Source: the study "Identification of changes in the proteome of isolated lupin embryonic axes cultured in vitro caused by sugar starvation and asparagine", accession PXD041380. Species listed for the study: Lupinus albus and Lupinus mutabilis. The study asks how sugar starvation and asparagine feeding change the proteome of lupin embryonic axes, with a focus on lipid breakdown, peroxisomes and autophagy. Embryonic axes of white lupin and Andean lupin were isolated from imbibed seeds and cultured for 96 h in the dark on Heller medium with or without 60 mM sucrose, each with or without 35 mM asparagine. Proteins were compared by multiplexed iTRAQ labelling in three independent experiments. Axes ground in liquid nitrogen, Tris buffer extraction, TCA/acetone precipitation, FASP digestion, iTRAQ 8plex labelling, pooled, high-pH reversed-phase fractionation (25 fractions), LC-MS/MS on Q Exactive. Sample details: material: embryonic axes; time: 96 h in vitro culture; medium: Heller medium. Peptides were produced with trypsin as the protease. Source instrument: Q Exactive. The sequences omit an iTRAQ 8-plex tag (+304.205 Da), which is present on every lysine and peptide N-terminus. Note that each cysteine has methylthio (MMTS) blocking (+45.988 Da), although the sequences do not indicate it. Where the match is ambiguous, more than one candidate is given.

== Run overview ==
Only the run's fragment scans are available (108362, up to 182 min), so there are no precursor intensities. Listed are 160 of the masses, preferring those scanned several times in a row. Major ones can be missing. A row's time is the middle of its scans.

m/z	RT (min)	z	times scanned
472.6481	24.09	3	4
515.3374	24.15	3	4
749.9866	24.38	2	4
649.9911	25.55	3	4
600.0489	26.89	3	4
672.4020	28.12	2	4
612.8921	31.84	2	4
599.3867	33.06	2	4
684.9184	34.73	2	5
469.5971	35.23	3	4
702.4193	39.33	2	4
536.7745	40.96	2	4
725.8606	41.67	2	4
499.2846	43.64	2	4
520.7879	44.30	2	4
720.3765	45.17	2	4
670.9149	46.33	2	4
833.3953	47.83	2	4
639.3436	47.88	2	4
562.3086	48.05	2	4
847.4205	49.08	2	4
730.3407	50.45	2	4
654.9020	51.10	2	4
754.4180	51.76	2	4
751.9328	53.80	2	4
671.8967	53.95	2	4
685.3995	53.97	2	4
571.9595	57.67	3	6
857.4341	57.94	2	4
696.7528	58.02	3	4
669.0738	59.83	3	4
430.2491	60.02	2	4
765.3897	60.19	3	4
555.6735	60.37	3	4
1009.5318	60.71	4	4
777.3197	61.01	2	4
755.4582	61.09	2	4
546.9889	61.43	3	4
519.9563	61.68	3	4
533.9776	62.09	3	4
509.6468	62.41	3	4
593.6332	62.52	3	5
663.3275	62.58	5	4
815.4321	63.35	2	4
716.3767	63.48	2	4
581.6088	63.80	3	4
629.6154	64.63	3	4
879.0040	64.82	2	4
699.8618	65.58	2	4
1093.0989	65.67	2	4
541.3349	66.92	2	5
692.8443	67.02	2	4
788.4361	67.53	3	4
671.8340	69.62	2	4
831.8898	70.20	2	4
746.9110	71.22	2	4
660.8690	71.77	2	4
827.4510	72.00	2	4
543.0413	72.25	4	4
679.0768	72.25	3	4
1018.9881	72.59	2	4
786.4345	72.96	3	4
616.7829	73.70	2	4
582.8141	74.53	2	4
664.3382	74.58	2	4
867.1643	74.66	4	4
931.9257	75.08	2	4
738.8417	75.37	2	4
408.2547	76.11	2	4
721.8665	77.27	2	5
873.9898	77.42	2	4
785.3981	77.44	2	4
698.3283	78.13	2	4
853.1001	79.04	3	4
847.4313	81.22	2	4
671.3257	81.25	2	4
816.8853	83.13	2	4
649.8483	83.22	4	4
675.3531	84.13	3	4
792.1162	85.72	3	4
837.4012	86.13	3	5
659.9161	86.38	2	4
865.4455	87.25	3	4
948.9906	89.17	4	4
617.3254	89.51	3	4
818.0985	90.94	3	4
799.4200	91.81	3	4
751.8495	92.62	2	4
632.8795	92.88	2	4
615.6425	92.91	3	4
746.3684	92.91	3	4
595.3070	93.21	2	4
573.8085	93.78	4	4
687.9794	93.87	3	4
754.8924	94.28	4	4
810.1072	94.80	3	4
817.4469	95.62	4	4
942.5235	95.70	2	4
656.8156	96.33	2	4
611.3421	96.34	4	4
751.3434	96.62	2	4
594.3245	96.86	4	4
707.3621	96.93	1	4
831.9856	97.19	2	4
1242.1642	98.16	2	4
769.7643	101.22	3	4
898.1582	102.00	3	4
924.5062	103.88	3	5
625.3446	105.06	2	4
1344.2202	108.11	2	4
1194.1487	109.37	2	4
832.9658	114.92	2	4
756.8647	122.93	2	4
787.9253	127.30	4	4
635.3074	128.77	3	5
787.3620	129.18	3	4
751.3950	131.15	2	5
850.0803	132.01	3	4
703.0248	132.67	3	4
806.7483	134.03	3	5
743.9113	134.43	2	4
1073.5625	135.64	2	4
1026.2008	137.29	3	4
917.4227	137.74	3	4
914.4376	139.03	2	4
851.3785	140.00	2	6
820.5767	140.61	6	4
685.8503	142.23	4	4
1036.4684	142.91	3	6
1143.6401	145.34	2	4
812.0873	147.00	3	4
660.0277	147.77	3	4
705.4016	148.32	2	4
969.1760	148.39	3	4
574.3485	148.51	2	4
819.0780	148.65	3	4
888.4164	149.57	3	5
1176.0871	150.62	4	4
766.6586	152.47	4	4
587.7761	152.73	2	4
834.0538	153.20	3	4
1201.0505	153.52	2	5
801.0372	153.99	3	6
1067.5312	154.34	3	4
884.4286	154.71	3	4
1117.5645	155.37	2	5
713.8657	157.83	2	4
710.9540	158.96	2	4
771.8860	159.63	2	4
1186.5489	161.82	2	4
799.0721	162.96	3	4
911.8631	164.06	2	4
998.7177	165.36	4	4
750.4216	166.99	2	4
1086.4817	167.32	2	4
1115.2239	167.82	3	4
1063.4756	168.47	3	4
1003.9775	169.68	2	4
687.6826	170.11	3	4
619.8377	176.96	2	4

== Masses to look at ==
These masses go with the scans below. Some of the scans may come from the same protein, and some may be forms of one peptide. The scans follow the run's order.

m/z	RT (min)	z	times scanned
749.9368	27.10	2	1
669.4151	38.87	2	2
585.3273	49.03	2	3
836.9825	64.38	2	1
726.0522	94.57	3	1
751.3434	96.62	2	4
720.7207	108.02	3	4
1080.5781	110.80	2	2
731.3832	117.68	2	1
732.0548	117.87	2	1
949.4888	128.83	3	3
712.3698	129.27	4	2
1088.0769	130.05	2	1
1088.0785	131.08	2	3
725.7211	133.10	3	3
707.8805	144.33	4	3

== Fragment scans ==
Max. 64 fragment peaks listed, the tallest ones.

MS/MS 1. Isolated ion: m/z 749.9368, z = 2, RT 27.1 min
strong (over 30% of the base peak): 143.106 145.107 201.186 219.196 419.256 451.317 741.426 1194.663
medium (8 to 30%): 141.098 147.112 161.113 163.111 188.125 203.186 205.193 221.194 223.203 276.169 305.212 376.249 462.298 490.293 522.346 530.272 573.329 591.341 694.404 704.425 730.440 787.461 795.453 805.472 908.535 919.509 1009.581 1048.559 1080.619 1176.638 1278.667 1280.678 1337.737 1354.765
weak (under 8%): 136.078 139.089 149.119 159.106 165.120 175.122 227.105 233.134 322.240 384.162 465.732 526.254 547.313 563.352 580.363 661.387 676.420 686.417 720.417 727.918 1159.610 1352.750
Best candidate: NATLTNEK, probability 99%
Source protein: Uncharacterized protein (Lalb_Chr03g0031761, A0A6A5PHI4, Lupinus albus)
Fragment annotation: tag ion = 305.212; b1+ = 419.256; y1+ = 451.317; a2+ = 462.298; b2+ = 490.293; b3-H2O+ = 573.329; y2+ = 580.363; b3+ = 591.341; b4-H2O+ = 686.417; y3+ = 694.404; b4+ = 704.425; precursor-NH3++ = 741.426; b5-H2O+ = 787.461; y4+ = 795.453; b5+ = 805.472; y5+ = 908.535; b6+ = 919.509; y6+ = 1009.581; b7+ = 1048.559; y7+ = 1080.619

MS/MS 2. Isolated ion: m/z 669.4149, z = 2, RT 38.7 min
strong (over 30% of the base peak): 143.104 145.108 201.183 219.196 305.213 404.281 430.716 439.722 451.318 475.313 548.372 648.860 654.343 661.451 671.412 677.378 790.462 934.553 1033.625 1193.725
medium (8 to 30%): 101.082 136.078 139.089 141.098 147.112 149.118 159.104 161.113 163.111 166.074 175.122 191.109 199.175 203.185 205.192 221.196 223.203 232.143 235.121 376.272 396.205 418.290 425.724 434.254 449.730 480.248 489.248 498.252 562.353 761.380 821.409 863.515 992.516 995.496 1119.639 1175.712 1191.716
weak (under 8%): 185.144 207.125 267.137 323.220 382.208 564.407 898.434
Best candidate: VASDLPK, probability 99%
Source protein: Uncharacterized protein (Lalb_Chr03g0031761, A0A6A5PHI4, Lupinus albus)
Fragment annotation: tag ion = 305.213; b1+ = 404.281; y1+ = 451.318; y2+ = 548.372; b3+ = 562.353; y3+ = 661.451; b4+ = 677.378; b5+ = 790.462; y5+ = 863.515; y6+ = 934.553

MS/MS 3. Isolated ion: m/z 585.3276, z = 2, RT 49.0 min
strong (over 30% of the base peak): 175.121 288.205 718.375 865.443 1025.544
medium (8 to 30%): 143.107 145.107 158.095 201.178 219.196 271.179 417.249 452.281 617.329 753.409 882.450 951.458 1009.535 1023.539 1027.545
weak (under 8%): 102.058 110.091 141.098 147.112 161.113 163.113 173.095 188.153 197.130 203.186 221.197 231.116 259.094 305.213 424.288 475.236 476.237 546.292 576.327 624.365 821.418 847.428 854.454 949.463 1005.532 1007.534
Best candidate: FTAEELR, probability 99%
Source protein: Uncharacterized protein (Lalb_Chr03g0031761, A0A6A5PHI4, Lupinus albus)
Fragment annotation: y1-NH3+ = 158.095; internal-TA = 173.095; y1+ = 175.121; internal-EE = 259.094; y2-NH3+ = 271.179; y2+ = 288.205; tag ion = 305.213; y3+ = 417.249; a1+ = 424.288; b1+ = 452.281; y4+ = 546.292; precursor-H2O++ = 576.327; y5+ = 617.329; b3+ = 624.365; y6+ = 718.375; b4+ = 753.409; a5+ = 854.454; b5+ = 882.450

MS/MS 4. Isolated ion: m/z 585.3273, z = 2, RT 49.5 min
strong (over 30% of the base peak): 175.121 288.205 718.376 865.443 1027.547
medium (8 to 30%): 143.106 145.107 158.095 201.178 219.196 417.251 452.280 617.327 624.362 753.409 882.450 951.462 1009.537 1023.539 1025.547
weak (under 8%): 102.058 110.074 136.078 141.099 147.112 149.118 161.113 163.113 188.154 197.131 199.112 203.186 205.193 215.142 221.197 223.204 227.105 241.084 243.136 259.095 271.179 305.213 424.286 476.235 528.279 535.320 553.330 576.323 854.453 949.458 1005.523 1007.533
The same precursor as scan 3. Recurring here: that scan's b3+, b4+, b5+, y1+, y2+, y3+, y5+ and y6+.
Best candidate: FTAEELR, probability 99%
Source protein: Uncharacterized protein (Lalb_Chr03g0031761, A0A6A5PHI4, Lupinus albus)
Fragment annotation: y1-NH3+ = 158.095; y1+ = 175.121; internal-EL-CO = 215.142; internal-EE-H2O = 241.084; internal-EL = 243.136; internal-EE = 259.095; y2-NH3+ = 271.179; y2+ = 288.205; tag ion = 305.213; y3+ = 417.251; a1+ = 424.286; b1+ = 452.280; y4-H2O+ = 528.279; b2-H2O+ = 535.320; b2+ = 553.330; precursor-H2O++ = 576.323; y5+ = 617.327; b3+ = 624.362; y6+ = 718.376; b4+ = 753.409; a5+ = 854.453; b5+ = 882.450

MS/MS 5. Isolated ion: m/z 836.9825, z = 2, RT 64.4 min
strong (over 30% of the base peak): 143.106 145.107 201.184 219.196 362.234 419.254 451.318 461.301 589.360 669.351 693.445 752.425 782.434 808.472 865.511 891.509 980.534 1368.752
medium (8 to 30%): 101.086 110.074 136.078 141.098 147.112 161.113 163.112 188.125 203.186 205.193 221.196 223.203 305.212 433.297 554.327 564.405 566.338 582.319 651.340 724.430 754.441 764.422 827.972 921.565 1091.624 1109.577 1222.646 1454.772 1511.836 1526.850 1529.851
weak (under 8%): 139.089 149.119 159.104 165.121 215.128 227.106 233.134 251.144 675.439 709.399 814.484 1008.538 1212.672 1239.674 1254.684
Best candidate: GVQYLN[Deamidated]EIK, probability 90%
Source protein: Uncharacterized protein (Lalb_Chr03g0031761, A0A6A5PHI4, Lupinus albus)
Fragment annotation: immonium Y = 136.078; tag ion = 305.212; b1+ = 362.234; y1+ = 451.318; b2+ = 461.301; y2+ = 564.405; b3+ = 589.360; y3-H2O+ = 675.439; y3+ = 693.445; a4+ = 724.430; b4+ = 752.425; y4+ = 808.472; b5+ = 865.511; y5+ = 921.565; b6+ = 980.534; b7+ = 1109.577; y7+ = 1212.672; b8+ = 1222.646

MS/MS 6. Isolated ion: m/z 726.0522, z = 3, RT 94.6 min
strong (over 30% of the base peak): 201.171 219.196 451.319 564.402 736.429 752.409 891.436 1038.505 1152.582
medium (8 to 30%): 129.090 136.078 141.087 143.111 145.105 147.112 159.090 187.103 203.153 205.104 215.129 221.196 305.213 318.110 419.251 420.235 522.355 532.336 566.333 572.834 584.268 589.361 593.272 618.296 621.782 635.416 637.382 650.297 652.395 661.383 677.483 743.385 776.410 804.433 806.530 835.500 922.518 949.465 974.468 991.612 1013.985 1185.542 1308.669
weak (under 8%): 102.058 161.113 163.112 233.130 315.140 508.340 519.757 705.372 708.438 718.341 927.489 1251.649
Best candidate: DLQDDFM[Oxidation]GGAEIIK, probability 99%
Source protein: Uncharacterized protein (Lalb_Chr03g0031761, A0A6A5PHI4, Lupinus albus)
Fragment annotation: tag ion = 305.213; y1+ = 451.319; y2+ = 564.402; b3+ = 661.383; y3+ = 677.483; b4+ = 776.410; y4+ = 806.530; b5+ = 891.436; y7+ = 991.612; b6+ = 1038.505; b7+ = 1185.542

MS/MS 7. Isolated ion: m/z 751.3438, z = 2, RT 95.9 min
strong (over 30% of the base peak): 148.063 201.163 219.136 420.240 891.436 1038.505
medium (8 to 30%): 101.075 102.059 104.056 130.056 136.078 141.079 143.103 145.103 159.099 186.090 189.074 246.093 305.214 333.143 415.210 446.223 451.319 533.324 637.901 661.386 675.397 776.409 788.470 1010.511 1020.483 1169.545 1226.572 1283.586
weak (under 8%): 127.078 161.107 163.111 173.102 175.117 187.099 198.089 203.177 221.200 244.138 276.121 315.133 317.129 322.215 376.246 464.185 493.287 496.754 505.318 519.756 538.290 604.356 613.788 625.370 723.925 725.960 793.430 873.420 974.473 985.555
Compared with scan 6, the neutral mass is about 674.46 Da lighter. Recurring here: that scan's b3+, b4+, b5+ and b6+.
Best candidate: DLQDDFMGGAE, probability 99%
Source protein: Uncharacterized protein (Lalb_Chr03g0031761, A0A6A5PHI4, Lupinus albus)
Fragment annotation: immonium M = 104.056; y1+ = 148.063; internal-MGG = 246.093; y3+ = 276.121; tag ion = 305.214; y4-H2O+ = 315.133; internal-MGGA = 317.129; y4+ = 333.143; b1+ = 420.240; y5+ = 464.185; b2+ = 533.324; b3+ = 661.386; b4+ = 776.409; b5-H2O+ = 873.420; b5+ = 891.436; a6+ = 1010.511; b6-H2O+ = 1020.483; b6+ = 1038.505; b7+ = 1169.545; b8+ = 1226.572; b9+ = 1283.586

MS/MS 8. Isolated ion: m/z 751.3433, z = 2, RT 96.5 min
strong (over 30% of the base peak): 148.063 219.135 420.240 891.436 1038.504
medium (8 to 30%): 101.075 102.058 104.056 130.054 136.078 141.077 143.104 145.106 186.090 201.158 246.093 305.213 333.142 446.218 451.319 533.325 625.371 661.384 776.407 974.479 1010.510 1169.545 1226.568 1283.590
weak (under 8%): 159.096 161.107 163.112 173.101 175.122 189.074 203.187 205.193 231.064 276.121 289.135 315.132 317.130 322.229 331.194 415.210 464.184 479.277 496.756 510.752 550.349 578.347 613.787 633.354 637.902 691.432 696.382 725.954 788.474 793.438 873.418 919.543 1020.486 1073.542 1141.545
The same precursor as scan 7. Recurring here: scan 7's b6+, b7+, b8+, b9+, y1+, y3+, y4+ and y5+.
Best candidate: DLQDDFMGGAE, probability 99%
Source protein: Uncharacterized protein (Lalb_Chr03g0031761, A0A6A5PHI4, Lupinus albus)
Fragment annotation: y1+ = 148.063; internal-DD = 231.064; internal-MGG = 246.093; y3+ = 276.121; tag ion = 305.213; y4-H2O+ = 315.132; internal-MGGA = 317.130; y4+ = 333.142; b1+ = 420.240; y5+ = 464.184; b2+ = 533.325; b3+ = 661.384; b4+ = 776.407; b5-H2O+ = 873.418; b5+ = 891.436; a6+ = 1010.510; b6-H2O+ = 1020.486; b6+ = 1038.504; a7+ = 1141.545; b7+ = 1169.545; b8+ = 1226.568; b9+ = 1283.590

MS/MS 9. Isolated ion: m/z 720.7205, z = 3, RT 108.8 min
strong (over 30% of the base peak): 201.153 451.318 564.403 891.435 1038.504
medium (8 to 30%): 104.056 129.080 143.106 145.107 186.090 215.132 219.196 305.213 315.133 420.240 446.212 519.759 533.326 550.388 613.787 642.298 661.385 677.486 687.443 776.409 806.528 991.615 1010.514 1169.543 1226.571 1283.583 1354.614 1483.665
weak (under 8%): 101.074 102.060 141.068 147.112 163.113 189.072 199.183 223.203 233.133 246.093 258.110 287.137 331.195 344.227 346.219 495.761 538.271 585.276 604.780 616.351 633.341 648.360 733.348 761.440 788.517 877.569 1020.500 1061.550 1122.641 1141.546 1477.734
Relative to scan 6, this peptide measures about 16.00 Da lighter. Shared peaks include scan 6's b4+, b5+, b6+, y1+, y2+, y3+, y4+ and y7+. Shifted by that mass: scan 6's b7+ to 1169.543.
Best candidate: DLQDDFMGGAEIIK, probability 99%
Source protein: Uncharacterized protein (Lalb_Chr03g0031761, A0A6A5PHI4, Lupinus albus)
Fragment annotation: internal-MGG = 246.093; internal-GAE = 258.110; tag ion = 305.213; internal-GGAE = 315.133; b1+ = 420.240; y1+ = 451.318; b2+ = 533.326; y2+ = 564.403; b3+ = 661.385; y3+ = 677.486; b4+ = 776.409; y4-H2O+ = 788.517; y4+ = 806.528; y5+ = 877.569; b5+ = 891.435; y7+ = 991.615; a6+ = 1010.514; b6-H2O+ = 1020.500; b6+ = 1038.504; y8+ = 1122.641; a7+ = 1141.546; b7+ = 1169.543; b8+ = 1226.571; b9+ = 1283.583; b10+ = 1354.614; b11+ = 1483.665

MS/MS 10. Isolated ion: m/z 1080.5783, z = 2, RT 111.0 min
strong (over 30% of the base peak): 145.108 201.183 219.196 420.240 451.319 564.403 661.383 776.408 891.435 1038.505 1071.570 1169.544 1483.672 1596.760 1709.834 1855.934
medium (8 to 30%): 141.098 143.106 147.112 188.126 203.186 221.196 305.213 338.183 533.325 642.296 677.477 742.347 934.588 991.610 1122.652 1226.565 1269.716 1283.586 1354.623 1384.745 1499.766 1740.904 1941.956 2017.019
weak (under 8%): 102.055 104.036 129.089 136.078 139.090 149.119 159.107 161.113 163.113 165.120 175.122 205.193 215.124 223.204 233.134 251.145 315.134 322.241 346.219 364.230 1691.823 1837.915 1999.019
The same neutral mass as scan 9, in a different charge state, but 2 min later. The peaks in common include scan 9's b8+, b9+, b10+, b11+, y1+, y2+, y7+ and y8+.
Best candidate: DLQDDFMGGAEIIK, probability 99%
Source protein: Uncharacterized protein (Lalb_Chr03g0031761, A0A6A5PHI4, Lupinus albus)
Fragment annotation: immonium E = 102.055; tag ion = 305.213; b1+ = 420.240; y1+ = 451.319; b2+ = 533.325; y2+ = 564.403; b3+ = 661.383; b4+ = 776.408; b5+ = 891.435; y6+ = 934.588; y7+ = 991.610; b6+ = 1038.505; precursor-H2O++ = 1071.570; y8+ = 1122.652; b7+ = 1169.544; b8+ = 1226.565; y9+ = 1269.716; b9+ = 1283.586; b10+ = 1354.623; y10+ = 1384.745; b11+ = 1483.672; y11+ = 1499.766; b12+ = 1596.760; b13-H2O+ = 1691.823; b13+ = 1709.834; y13+ = 1740.904

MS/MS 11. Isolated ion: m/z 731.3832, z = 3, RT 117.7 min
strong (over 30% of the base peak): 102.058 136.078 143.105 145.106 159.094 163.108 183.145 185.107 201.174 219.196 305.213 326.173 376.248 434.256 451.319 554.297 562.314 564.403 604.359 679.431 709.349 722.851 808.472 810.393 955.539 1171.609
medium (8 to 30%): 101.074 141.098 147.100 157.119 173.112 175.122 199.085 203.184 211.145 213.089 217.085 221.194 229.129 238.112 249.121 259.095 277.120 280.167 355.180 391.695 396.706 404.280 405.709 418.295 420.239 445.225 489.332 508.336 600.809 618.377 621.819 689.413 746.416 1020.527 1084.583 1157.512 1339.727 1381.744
Best candidate: EQM[Oxidation]TPLSEFEDKL via the M+1 peak, probability 99%
Source protein: Uncharacterized protein (Lalb_Chr03g0031761, A0A6A5PHI4, Lupinus albus)
Fragment annotation: tag ion = 305.213; b1+ = 434.256; b2+ = 562.314; y2+ = 564.403; y3+ = 679.431; b3+ = 709.349; y4+ = 808.472; b4+ = 810.393; y5+ = 955.539; b6+ = 1020.527; y6+ = 1084.583; y7+ = 1171.609; y9+ = 1381.744

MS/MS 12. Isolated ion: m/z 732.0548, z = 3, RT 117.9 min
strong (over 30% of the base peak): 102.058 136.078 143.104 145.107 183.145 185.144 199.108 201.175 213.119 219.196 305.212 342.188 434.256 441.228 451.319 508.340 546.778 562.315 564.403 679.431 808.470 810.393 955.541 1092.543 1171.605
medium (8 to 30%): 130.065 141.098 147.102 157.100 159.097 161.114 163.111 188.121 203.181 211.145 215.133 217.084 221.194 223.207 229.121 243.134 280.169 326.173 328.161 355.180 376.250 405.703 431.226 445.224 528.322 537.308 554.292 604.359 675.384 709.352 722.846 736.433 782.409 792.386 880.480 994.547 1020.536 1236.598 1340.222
Best candidate: EQM[Oxidation]TPLSEFEDKL via the M+3 peak, probability 99%
Source protein: Uncharacterized protein (Lalb_Chr03g0031761, A0A6A5PHI4, Lupinus albus)
Fragment annotation: tag ion = 305.212; b1+ = 434.256; b2+ = 562.315; y2+ = 564.403; y3+ = 679.431; b3+ = 709.352; b4-H2O+ = 792.386; y4+ = 808.470; b4+ = 810.393; y5+ = 955.541; b6+ = 1020.536; y7+ = 1171.605; b8+ = 1236.598

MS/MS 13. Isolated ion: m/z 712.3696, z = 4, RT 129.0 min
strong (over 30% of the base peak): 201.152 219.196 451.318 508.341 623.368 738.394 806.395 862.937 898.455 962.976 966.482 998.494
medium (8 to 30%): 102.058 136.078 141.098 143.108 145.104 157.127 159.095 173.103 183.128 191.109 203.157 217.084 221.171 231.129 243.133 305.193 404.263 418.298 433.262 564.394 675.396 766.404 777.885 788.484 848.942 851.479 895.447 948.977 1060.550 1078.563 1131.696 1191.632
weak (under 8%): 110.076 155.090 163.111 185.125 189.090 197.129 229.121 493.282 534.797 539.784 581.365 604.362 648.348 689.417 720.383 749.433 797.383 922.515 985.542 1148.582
Best candidate: LYMEARPMED[Methyl]GLAEAIDDGK, probability 70%; or LYMEARPME[Methyl]DGLAEAIDDGK, probability 10%
The fragments leave the site open.
Source protein: a variant or close relative of Uncharacterized protein (Lalb_Chr03g0031761, A0A6A5PHI4, Lupinus albus)
Fragment annotation, assuming the first: immonium Y = 136.078; internal-ID = 229.121; b1+ = 418.298; y1+ = 451.318; y2+ = 508.341; b6++ = 534.797; b2+ = 581.365; y3+ = 623.368; y4-H2O+ = 720.383; y4+ = 738.394; b10++ = 777.885; b11-H2O++ = 797.383; b11++ = 806.395; y5+ = 851.479; b12++ = 862.937; b13++ = 898.455; y6+ = 922.515; b14++ = 962.976; b15++ = 998.494

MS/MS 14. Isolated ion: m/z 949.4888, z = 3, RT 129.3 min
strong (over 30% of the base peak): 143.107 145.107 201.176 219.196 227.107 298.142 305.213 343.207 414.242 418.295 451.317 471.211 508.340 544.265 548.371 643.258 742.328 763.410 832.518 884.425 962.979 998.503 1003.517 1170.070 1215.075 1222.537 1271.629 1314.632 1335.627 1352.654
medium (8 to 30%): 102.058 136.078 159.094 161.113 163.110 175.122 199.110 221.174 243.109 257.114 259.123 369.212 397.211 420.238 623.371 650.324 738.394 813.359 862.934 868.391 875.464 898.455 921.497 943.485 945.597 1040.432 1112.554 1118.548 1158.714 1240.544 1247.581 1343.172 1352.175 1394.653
Best candidate: LYMEARPMED[Methyl]GLAEAIDDGK, probability 30%; or LYMEAR[Methyl]PMEDGLAEAIDDGK, probability 30%; or LYMEARPME[Methyl]DGLAEAIDDGK, probability 15%; or LYME[Methyl]ARPMEDGLAEAIDDGK, probability 10%
The fragments leave the site open.
Source protein: a variant or close relative of Uncharacterized protein (Lalb_Chr03g0031761, A0A6A5PHI4, Lupinus albus)
Fragment annotation, assuming the first: immonium Y = 136.078; tag ion = 305.213; b1+ = 418.295; y1+ = 451.317; y2+ = 508.340; y3+ = 623.371; y4+ = 738.394; b12++ = 862.934; b13++ = 898.455; precursor-H2O+++ = 943.485; b14++ = 962.979; b15++ = 998.503; y16++ = 1003.517; b17++ = 1112.554; b18++ = 1170.070; y19++ = 1215.075

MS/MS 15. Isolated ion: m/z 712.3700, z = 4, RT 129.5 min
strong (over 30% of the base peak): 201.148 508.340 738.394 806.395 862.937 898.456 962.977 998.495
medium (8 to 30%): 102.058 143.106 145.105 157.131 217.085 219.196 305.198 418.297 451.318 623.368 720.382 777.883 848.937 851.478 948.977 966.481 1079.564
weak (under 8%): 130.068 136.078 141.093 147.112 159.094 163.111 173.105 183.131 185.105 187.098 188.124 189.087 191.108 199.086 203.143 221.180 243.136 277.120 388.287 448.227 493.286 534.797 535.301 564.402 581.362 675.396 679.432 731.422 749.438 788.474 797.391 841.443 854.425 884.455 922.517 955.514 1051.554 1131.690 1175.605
Best candidate: LYMEARPMED[Methyl]GLAEAIDDGK, probability 65%; or LYMEARPME[Methyl]DGLAEAIDDGK, probability 15%; or LYMEAR[Methyl]PMEDGLAEAIDDGK, probability 5%
The fragments leave the site open.
Source protein: a variant or close relative of Uncharacterized protein (Lalb_Chr03g0031761, A0A6A5PHI4, Lupinus albus)
Fragment annotation, assuming the first: immonium Y = 136.078; b1+ = 418.297; y1+ = 451.318; y2+ = 508.340; b6++ = 534.797; b6++ 13C = 535.301; b2+ = 581.362; y3+ = 623.368; y4-H2O+ = 720.382; y4+ = 738.394; b10++ = 777.883; b11-H2O++ = 797.391; b11++ = 806.395; b4+ = 841.443; y5+ = 851.478; b12-NH3++ = 854.425; b12++ = 862.937; b13++ = 898.456; y6+ = 922.517; b14++ = 962.977; b15++ = 998.495; y7+ = 1051.554

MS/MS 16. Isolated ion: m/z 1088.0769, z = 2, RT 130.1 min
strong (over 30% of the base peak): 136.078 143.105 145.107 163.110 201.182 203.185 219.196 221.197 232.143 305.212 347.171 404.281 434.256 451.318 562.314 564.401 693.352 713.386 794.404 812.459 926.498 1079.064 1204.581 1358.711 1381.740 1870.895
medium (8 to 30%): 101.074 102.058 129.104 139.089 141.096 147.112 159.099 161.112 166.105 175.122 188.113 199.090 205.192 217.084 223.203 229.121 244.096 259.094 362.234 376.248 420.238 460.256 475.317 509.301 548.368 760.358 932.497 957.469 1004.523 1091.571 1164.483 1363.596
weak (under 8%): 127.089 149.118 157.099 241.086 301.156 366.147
Best candidate: EQMTPLSEFEDKL, probability 99%
Source protein: Uncharacterized protein (Lalb_Chr03g0031761, A0A6A5PHI4, Lupinus albus)
Fragment annotation: tag ion = 305.212; b1+ = 434.256; b2+ = 562.314; y2+ = 564.401; b3+ = 693.352; b4+ = 794.404; b6+ = 1004.523; precursor-H2O++ = 1079.064; b7+ = 1091.571; y9+ = 1381.740

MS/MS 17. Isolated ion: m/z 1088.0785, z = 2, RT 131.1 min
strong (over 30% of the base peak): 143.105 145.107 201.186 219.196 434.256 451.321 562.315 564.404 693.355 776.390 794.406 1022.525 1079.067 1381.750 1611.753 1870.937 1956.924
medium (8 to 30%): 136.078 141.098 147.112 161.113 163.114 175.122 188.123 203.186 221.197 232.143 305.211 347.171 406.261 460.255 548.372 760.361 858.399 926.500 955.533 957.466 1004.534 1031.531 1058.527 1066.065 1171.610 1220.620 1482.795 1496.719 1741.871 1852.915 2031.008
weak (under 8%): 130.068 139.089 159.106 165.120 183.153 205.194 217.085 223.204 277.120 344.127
The same precursor as scan 16. Shared peaks include scan 16's b1+, b2+, b3+, b4+, b6+, y2+ and y9+.
Best candidate: EQMTPLSEFEDKL, probability 99%
Source protein: Uncharacterized protein (Lalb_Chr03g0031761, A0A6A5PHI4, Lupinus albus)
Fragment annotation: internal-EF = 277.120; tag ion = 305.211; a1+ = 406.261; b1+ = 434.256; b2+ = 562.315; y2+ = 564.404; b3+ = 693.355; b4-H2O+ = 776.390; b4+ = 794.406; y5+ = 955.533; b6+ = 1004.534; b12++ = 1022.525; precursor-H2O++ = 1079.067; y7+ = 1171.610; b8+ = 1220.620; y9+ = 1381.750; y10+ = 1482.795; b10+ = 1496.719; b11+ = 1611.753; y12+ = 1741.871

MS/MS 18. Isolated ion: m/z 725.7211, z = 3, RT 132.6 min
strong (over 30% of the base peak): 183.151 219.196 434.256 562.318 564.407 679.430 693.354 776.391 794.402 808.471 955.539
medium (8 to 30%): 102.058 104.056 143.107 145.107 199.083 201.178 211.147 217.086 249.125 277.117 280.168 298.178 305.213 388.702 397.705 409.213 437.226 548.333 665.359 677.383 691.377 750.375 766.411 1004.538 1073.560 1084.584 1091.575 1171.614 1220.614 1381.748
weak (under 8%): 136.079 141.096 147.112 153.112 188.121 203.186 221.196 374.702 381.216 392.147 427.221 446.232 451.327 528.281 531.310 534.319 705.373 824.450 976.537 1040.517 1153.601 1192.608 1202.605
The same neutral mass as scan 17, at another charge. Shared peaks include scan 17's b3+, b4+, b6+, b8+, y2+, y5+, y7+ and y9+.
Best candidate: EQMTPLSEFEDKL, probability 99%
Source protein: Uncharacterized protein (Lalb_Chr03g0031761, A0A6A5PHI4, Lupinus albus)
Fragment annotation: internal-EF-CO = 249.125; internal-EF = 277.117; internal-PLS-H2O = 280.168; internal-PLS = 298.178; tag ion = 305.213; internal-FED = 392.147; internal-PLSE = 427.221; b1+ = 434.256; a2+ = 534.319; internal-DK = 548.333; b2+ = 562.318; y2+ = 564.407; a3+ = 665.359; y3+ = 679.430; y9++ = 691.377; b3+ = 693.354; a4+ = 766.411; b4-H2O+ = 776.391; b4+ = 794.402; y4+ = 808.471; internal-FEDK = 824.450; y5+ = 955.539; b6+ = 1004.538; b7-H2O+ = 1073.560; y6+ = 1084.584; b7+ = 1091.575; y7-H2O+ = 1153.601; y7+ = 1171.614; b8-H2O+ = 1202.605; b8+ = 1220.614; y9+ = 1381.748

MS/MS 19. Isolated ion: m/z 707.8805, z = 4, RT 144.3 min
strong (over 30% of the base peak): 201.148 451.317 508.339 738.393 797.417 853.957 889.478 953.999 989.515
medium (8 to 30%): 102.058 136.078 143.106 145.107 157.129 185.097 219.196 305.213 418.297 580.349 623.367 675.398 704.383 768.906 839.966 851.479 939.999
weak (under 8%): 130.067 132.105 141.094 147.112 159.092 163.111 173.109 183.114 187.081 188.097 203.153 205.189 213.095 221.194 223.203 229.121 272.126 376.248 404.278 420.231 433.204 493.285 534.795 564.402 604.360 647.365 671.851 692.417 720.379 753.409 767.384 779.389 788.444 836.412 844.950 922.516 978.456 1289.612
Best candidate: LYMEARPLEEGLAEAIDDGK, probability 99%
Source protein: Uncharacterized protein (Lalb_Chr03g0031761, A0A6A5PHI4, Lupinus albus)
Fragment annotation: immonium Y = 136.078; internal-ID = 229.121; internal-AEA = 272.126; tag ion = 305.213; b1+ = 418.297; y1+ = 451.317; y2+ = 508.339; b6++ = 534.795; y3+ = 623.367; b9++ = 704.383; y4-H2O+ = 720.379; y4+ = 738.393; y12-NH3++ = 767.384; b10++ = 768.906; b11++ = 797.417; b12-H2O++ = 844.950; y5+ = 851.479; b12++ = 853.957; b13++ = 889.478; y6+ = 922.516; b14++ = 953.999; b15++ = 989.515

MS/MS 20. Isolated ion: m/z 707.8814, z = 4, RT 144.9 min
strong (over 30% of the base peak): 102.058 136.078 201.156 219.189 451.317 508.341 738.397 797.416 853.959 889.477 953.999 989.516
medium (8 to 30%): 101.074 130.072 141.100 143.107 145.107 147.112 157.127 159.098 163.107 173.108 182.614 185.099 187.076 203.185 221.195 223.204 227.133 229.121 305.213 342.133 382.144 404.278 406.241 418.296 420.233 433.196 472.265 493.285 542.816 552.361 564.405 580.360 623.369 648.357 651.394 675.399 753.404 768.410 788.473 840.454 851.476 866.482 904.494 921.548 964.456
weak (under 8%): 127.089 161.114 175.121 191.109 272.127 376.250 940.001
Same precursor as scan 19. Recurring here: that scan's b13++, b14++, b15++, y1+, y2+, y3+, y4+ and y5+.
Best candidate: LYMEARPLEEGLAEAIDDGK, probability 99%
Source protein: Uncharacterized protein (Lalb_Chr03g0031761, A0A6A5PHI4, Lupinus albus)
Fragment annotation: immonium Y = 136.078; tag ion = 305.213; b1+ = 418.296; y1+ = 451.317; y2+ = 508.341; y3+ = 623.369; y4+ = 738.397; b11++ = 797.416; y5+ = 851.476; b12++ = 853.959; b13++ = 889.477; b14++ = 953.999; b15++ = 989.516

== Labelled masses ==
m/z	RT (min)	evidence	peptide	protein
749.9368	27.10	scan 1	NATLTNEK	Uncharacterized protein (A0A6A5PHI4)
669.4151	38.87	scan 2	VASDLPK	Uncharacterized protein (A0A6A5PHI4)
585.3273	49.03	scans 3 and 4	FTAEELR	Uncharacterized protein (A0A6A5PHI4)
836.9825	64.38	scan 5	GVQYLN[Deamidated]EIK	Uncharacterized protein (A0A6A5PHI4)
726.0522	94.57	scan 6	DLQDDFM[Oxidation]GGAEIIK	Uncharacterized protein (A0A6A5PHI4)
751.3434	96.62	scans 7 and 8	DLQDDFMGGAE	Uncharacterized protein (A0A6A5PHI4)
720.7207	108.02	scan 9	DLQDDFMGGAEIIK	Uncharacterized protein (A0A6A5PHI4)
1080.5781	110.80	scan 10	DLQDDFMGGAEIIK	Uncharacterized protein (A0A6A5PHI4)
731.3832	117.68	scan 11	EQM[Oxidation]TPLSEFEDKL via the M+1 peak	Uncharacterized protein (A0A6A5PHI4)
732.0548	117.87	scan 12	EQM[Oxidation]TPLSEFEDKL via the M+3 peak	Uncharacterized protein (A0A6A5PHI4)
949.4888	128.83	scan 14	LYMEARPMED[Methyl]GLAEAIDDGK (site uncertain)	a variant or close relative of Uncharacterized protein (A0A6A5PHI4)
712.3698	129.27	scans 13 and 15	LYMEARPMED[Methyl]GLAEAIDDGK (site uncertain)	a variant or close relative of Uncharacterized protein (A0A6A5PHI4)
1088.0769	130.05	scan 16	EQMTPLSEFEDKL	Uncharacterized protein (A0A6A5PHI4)
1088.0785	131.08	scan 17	EQMTPLSEFEDKL	Uncharacterized protein (A0A6A5PHI4)
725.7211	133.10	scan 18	EQMTPLSEFEDKL	Uncharacterized protein (A0A6A5PHI4)
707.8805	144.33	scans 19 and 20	LYMEARPLEEGLAEAIDDGK	Uncharacterized protein (A0A6A5PHI4)

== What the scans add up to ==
- Scans 1, 2, 3, 4, 5, 6, 7, 8, 9, 10, 11, 12, 13, 14, 15, 16, 17, 18, 19 and 20: 9 peptides of Uncharacterized protein (Lalb_Chr03g0031761, A0A6A5PHI4, Lupinus albus) or of its close relatives.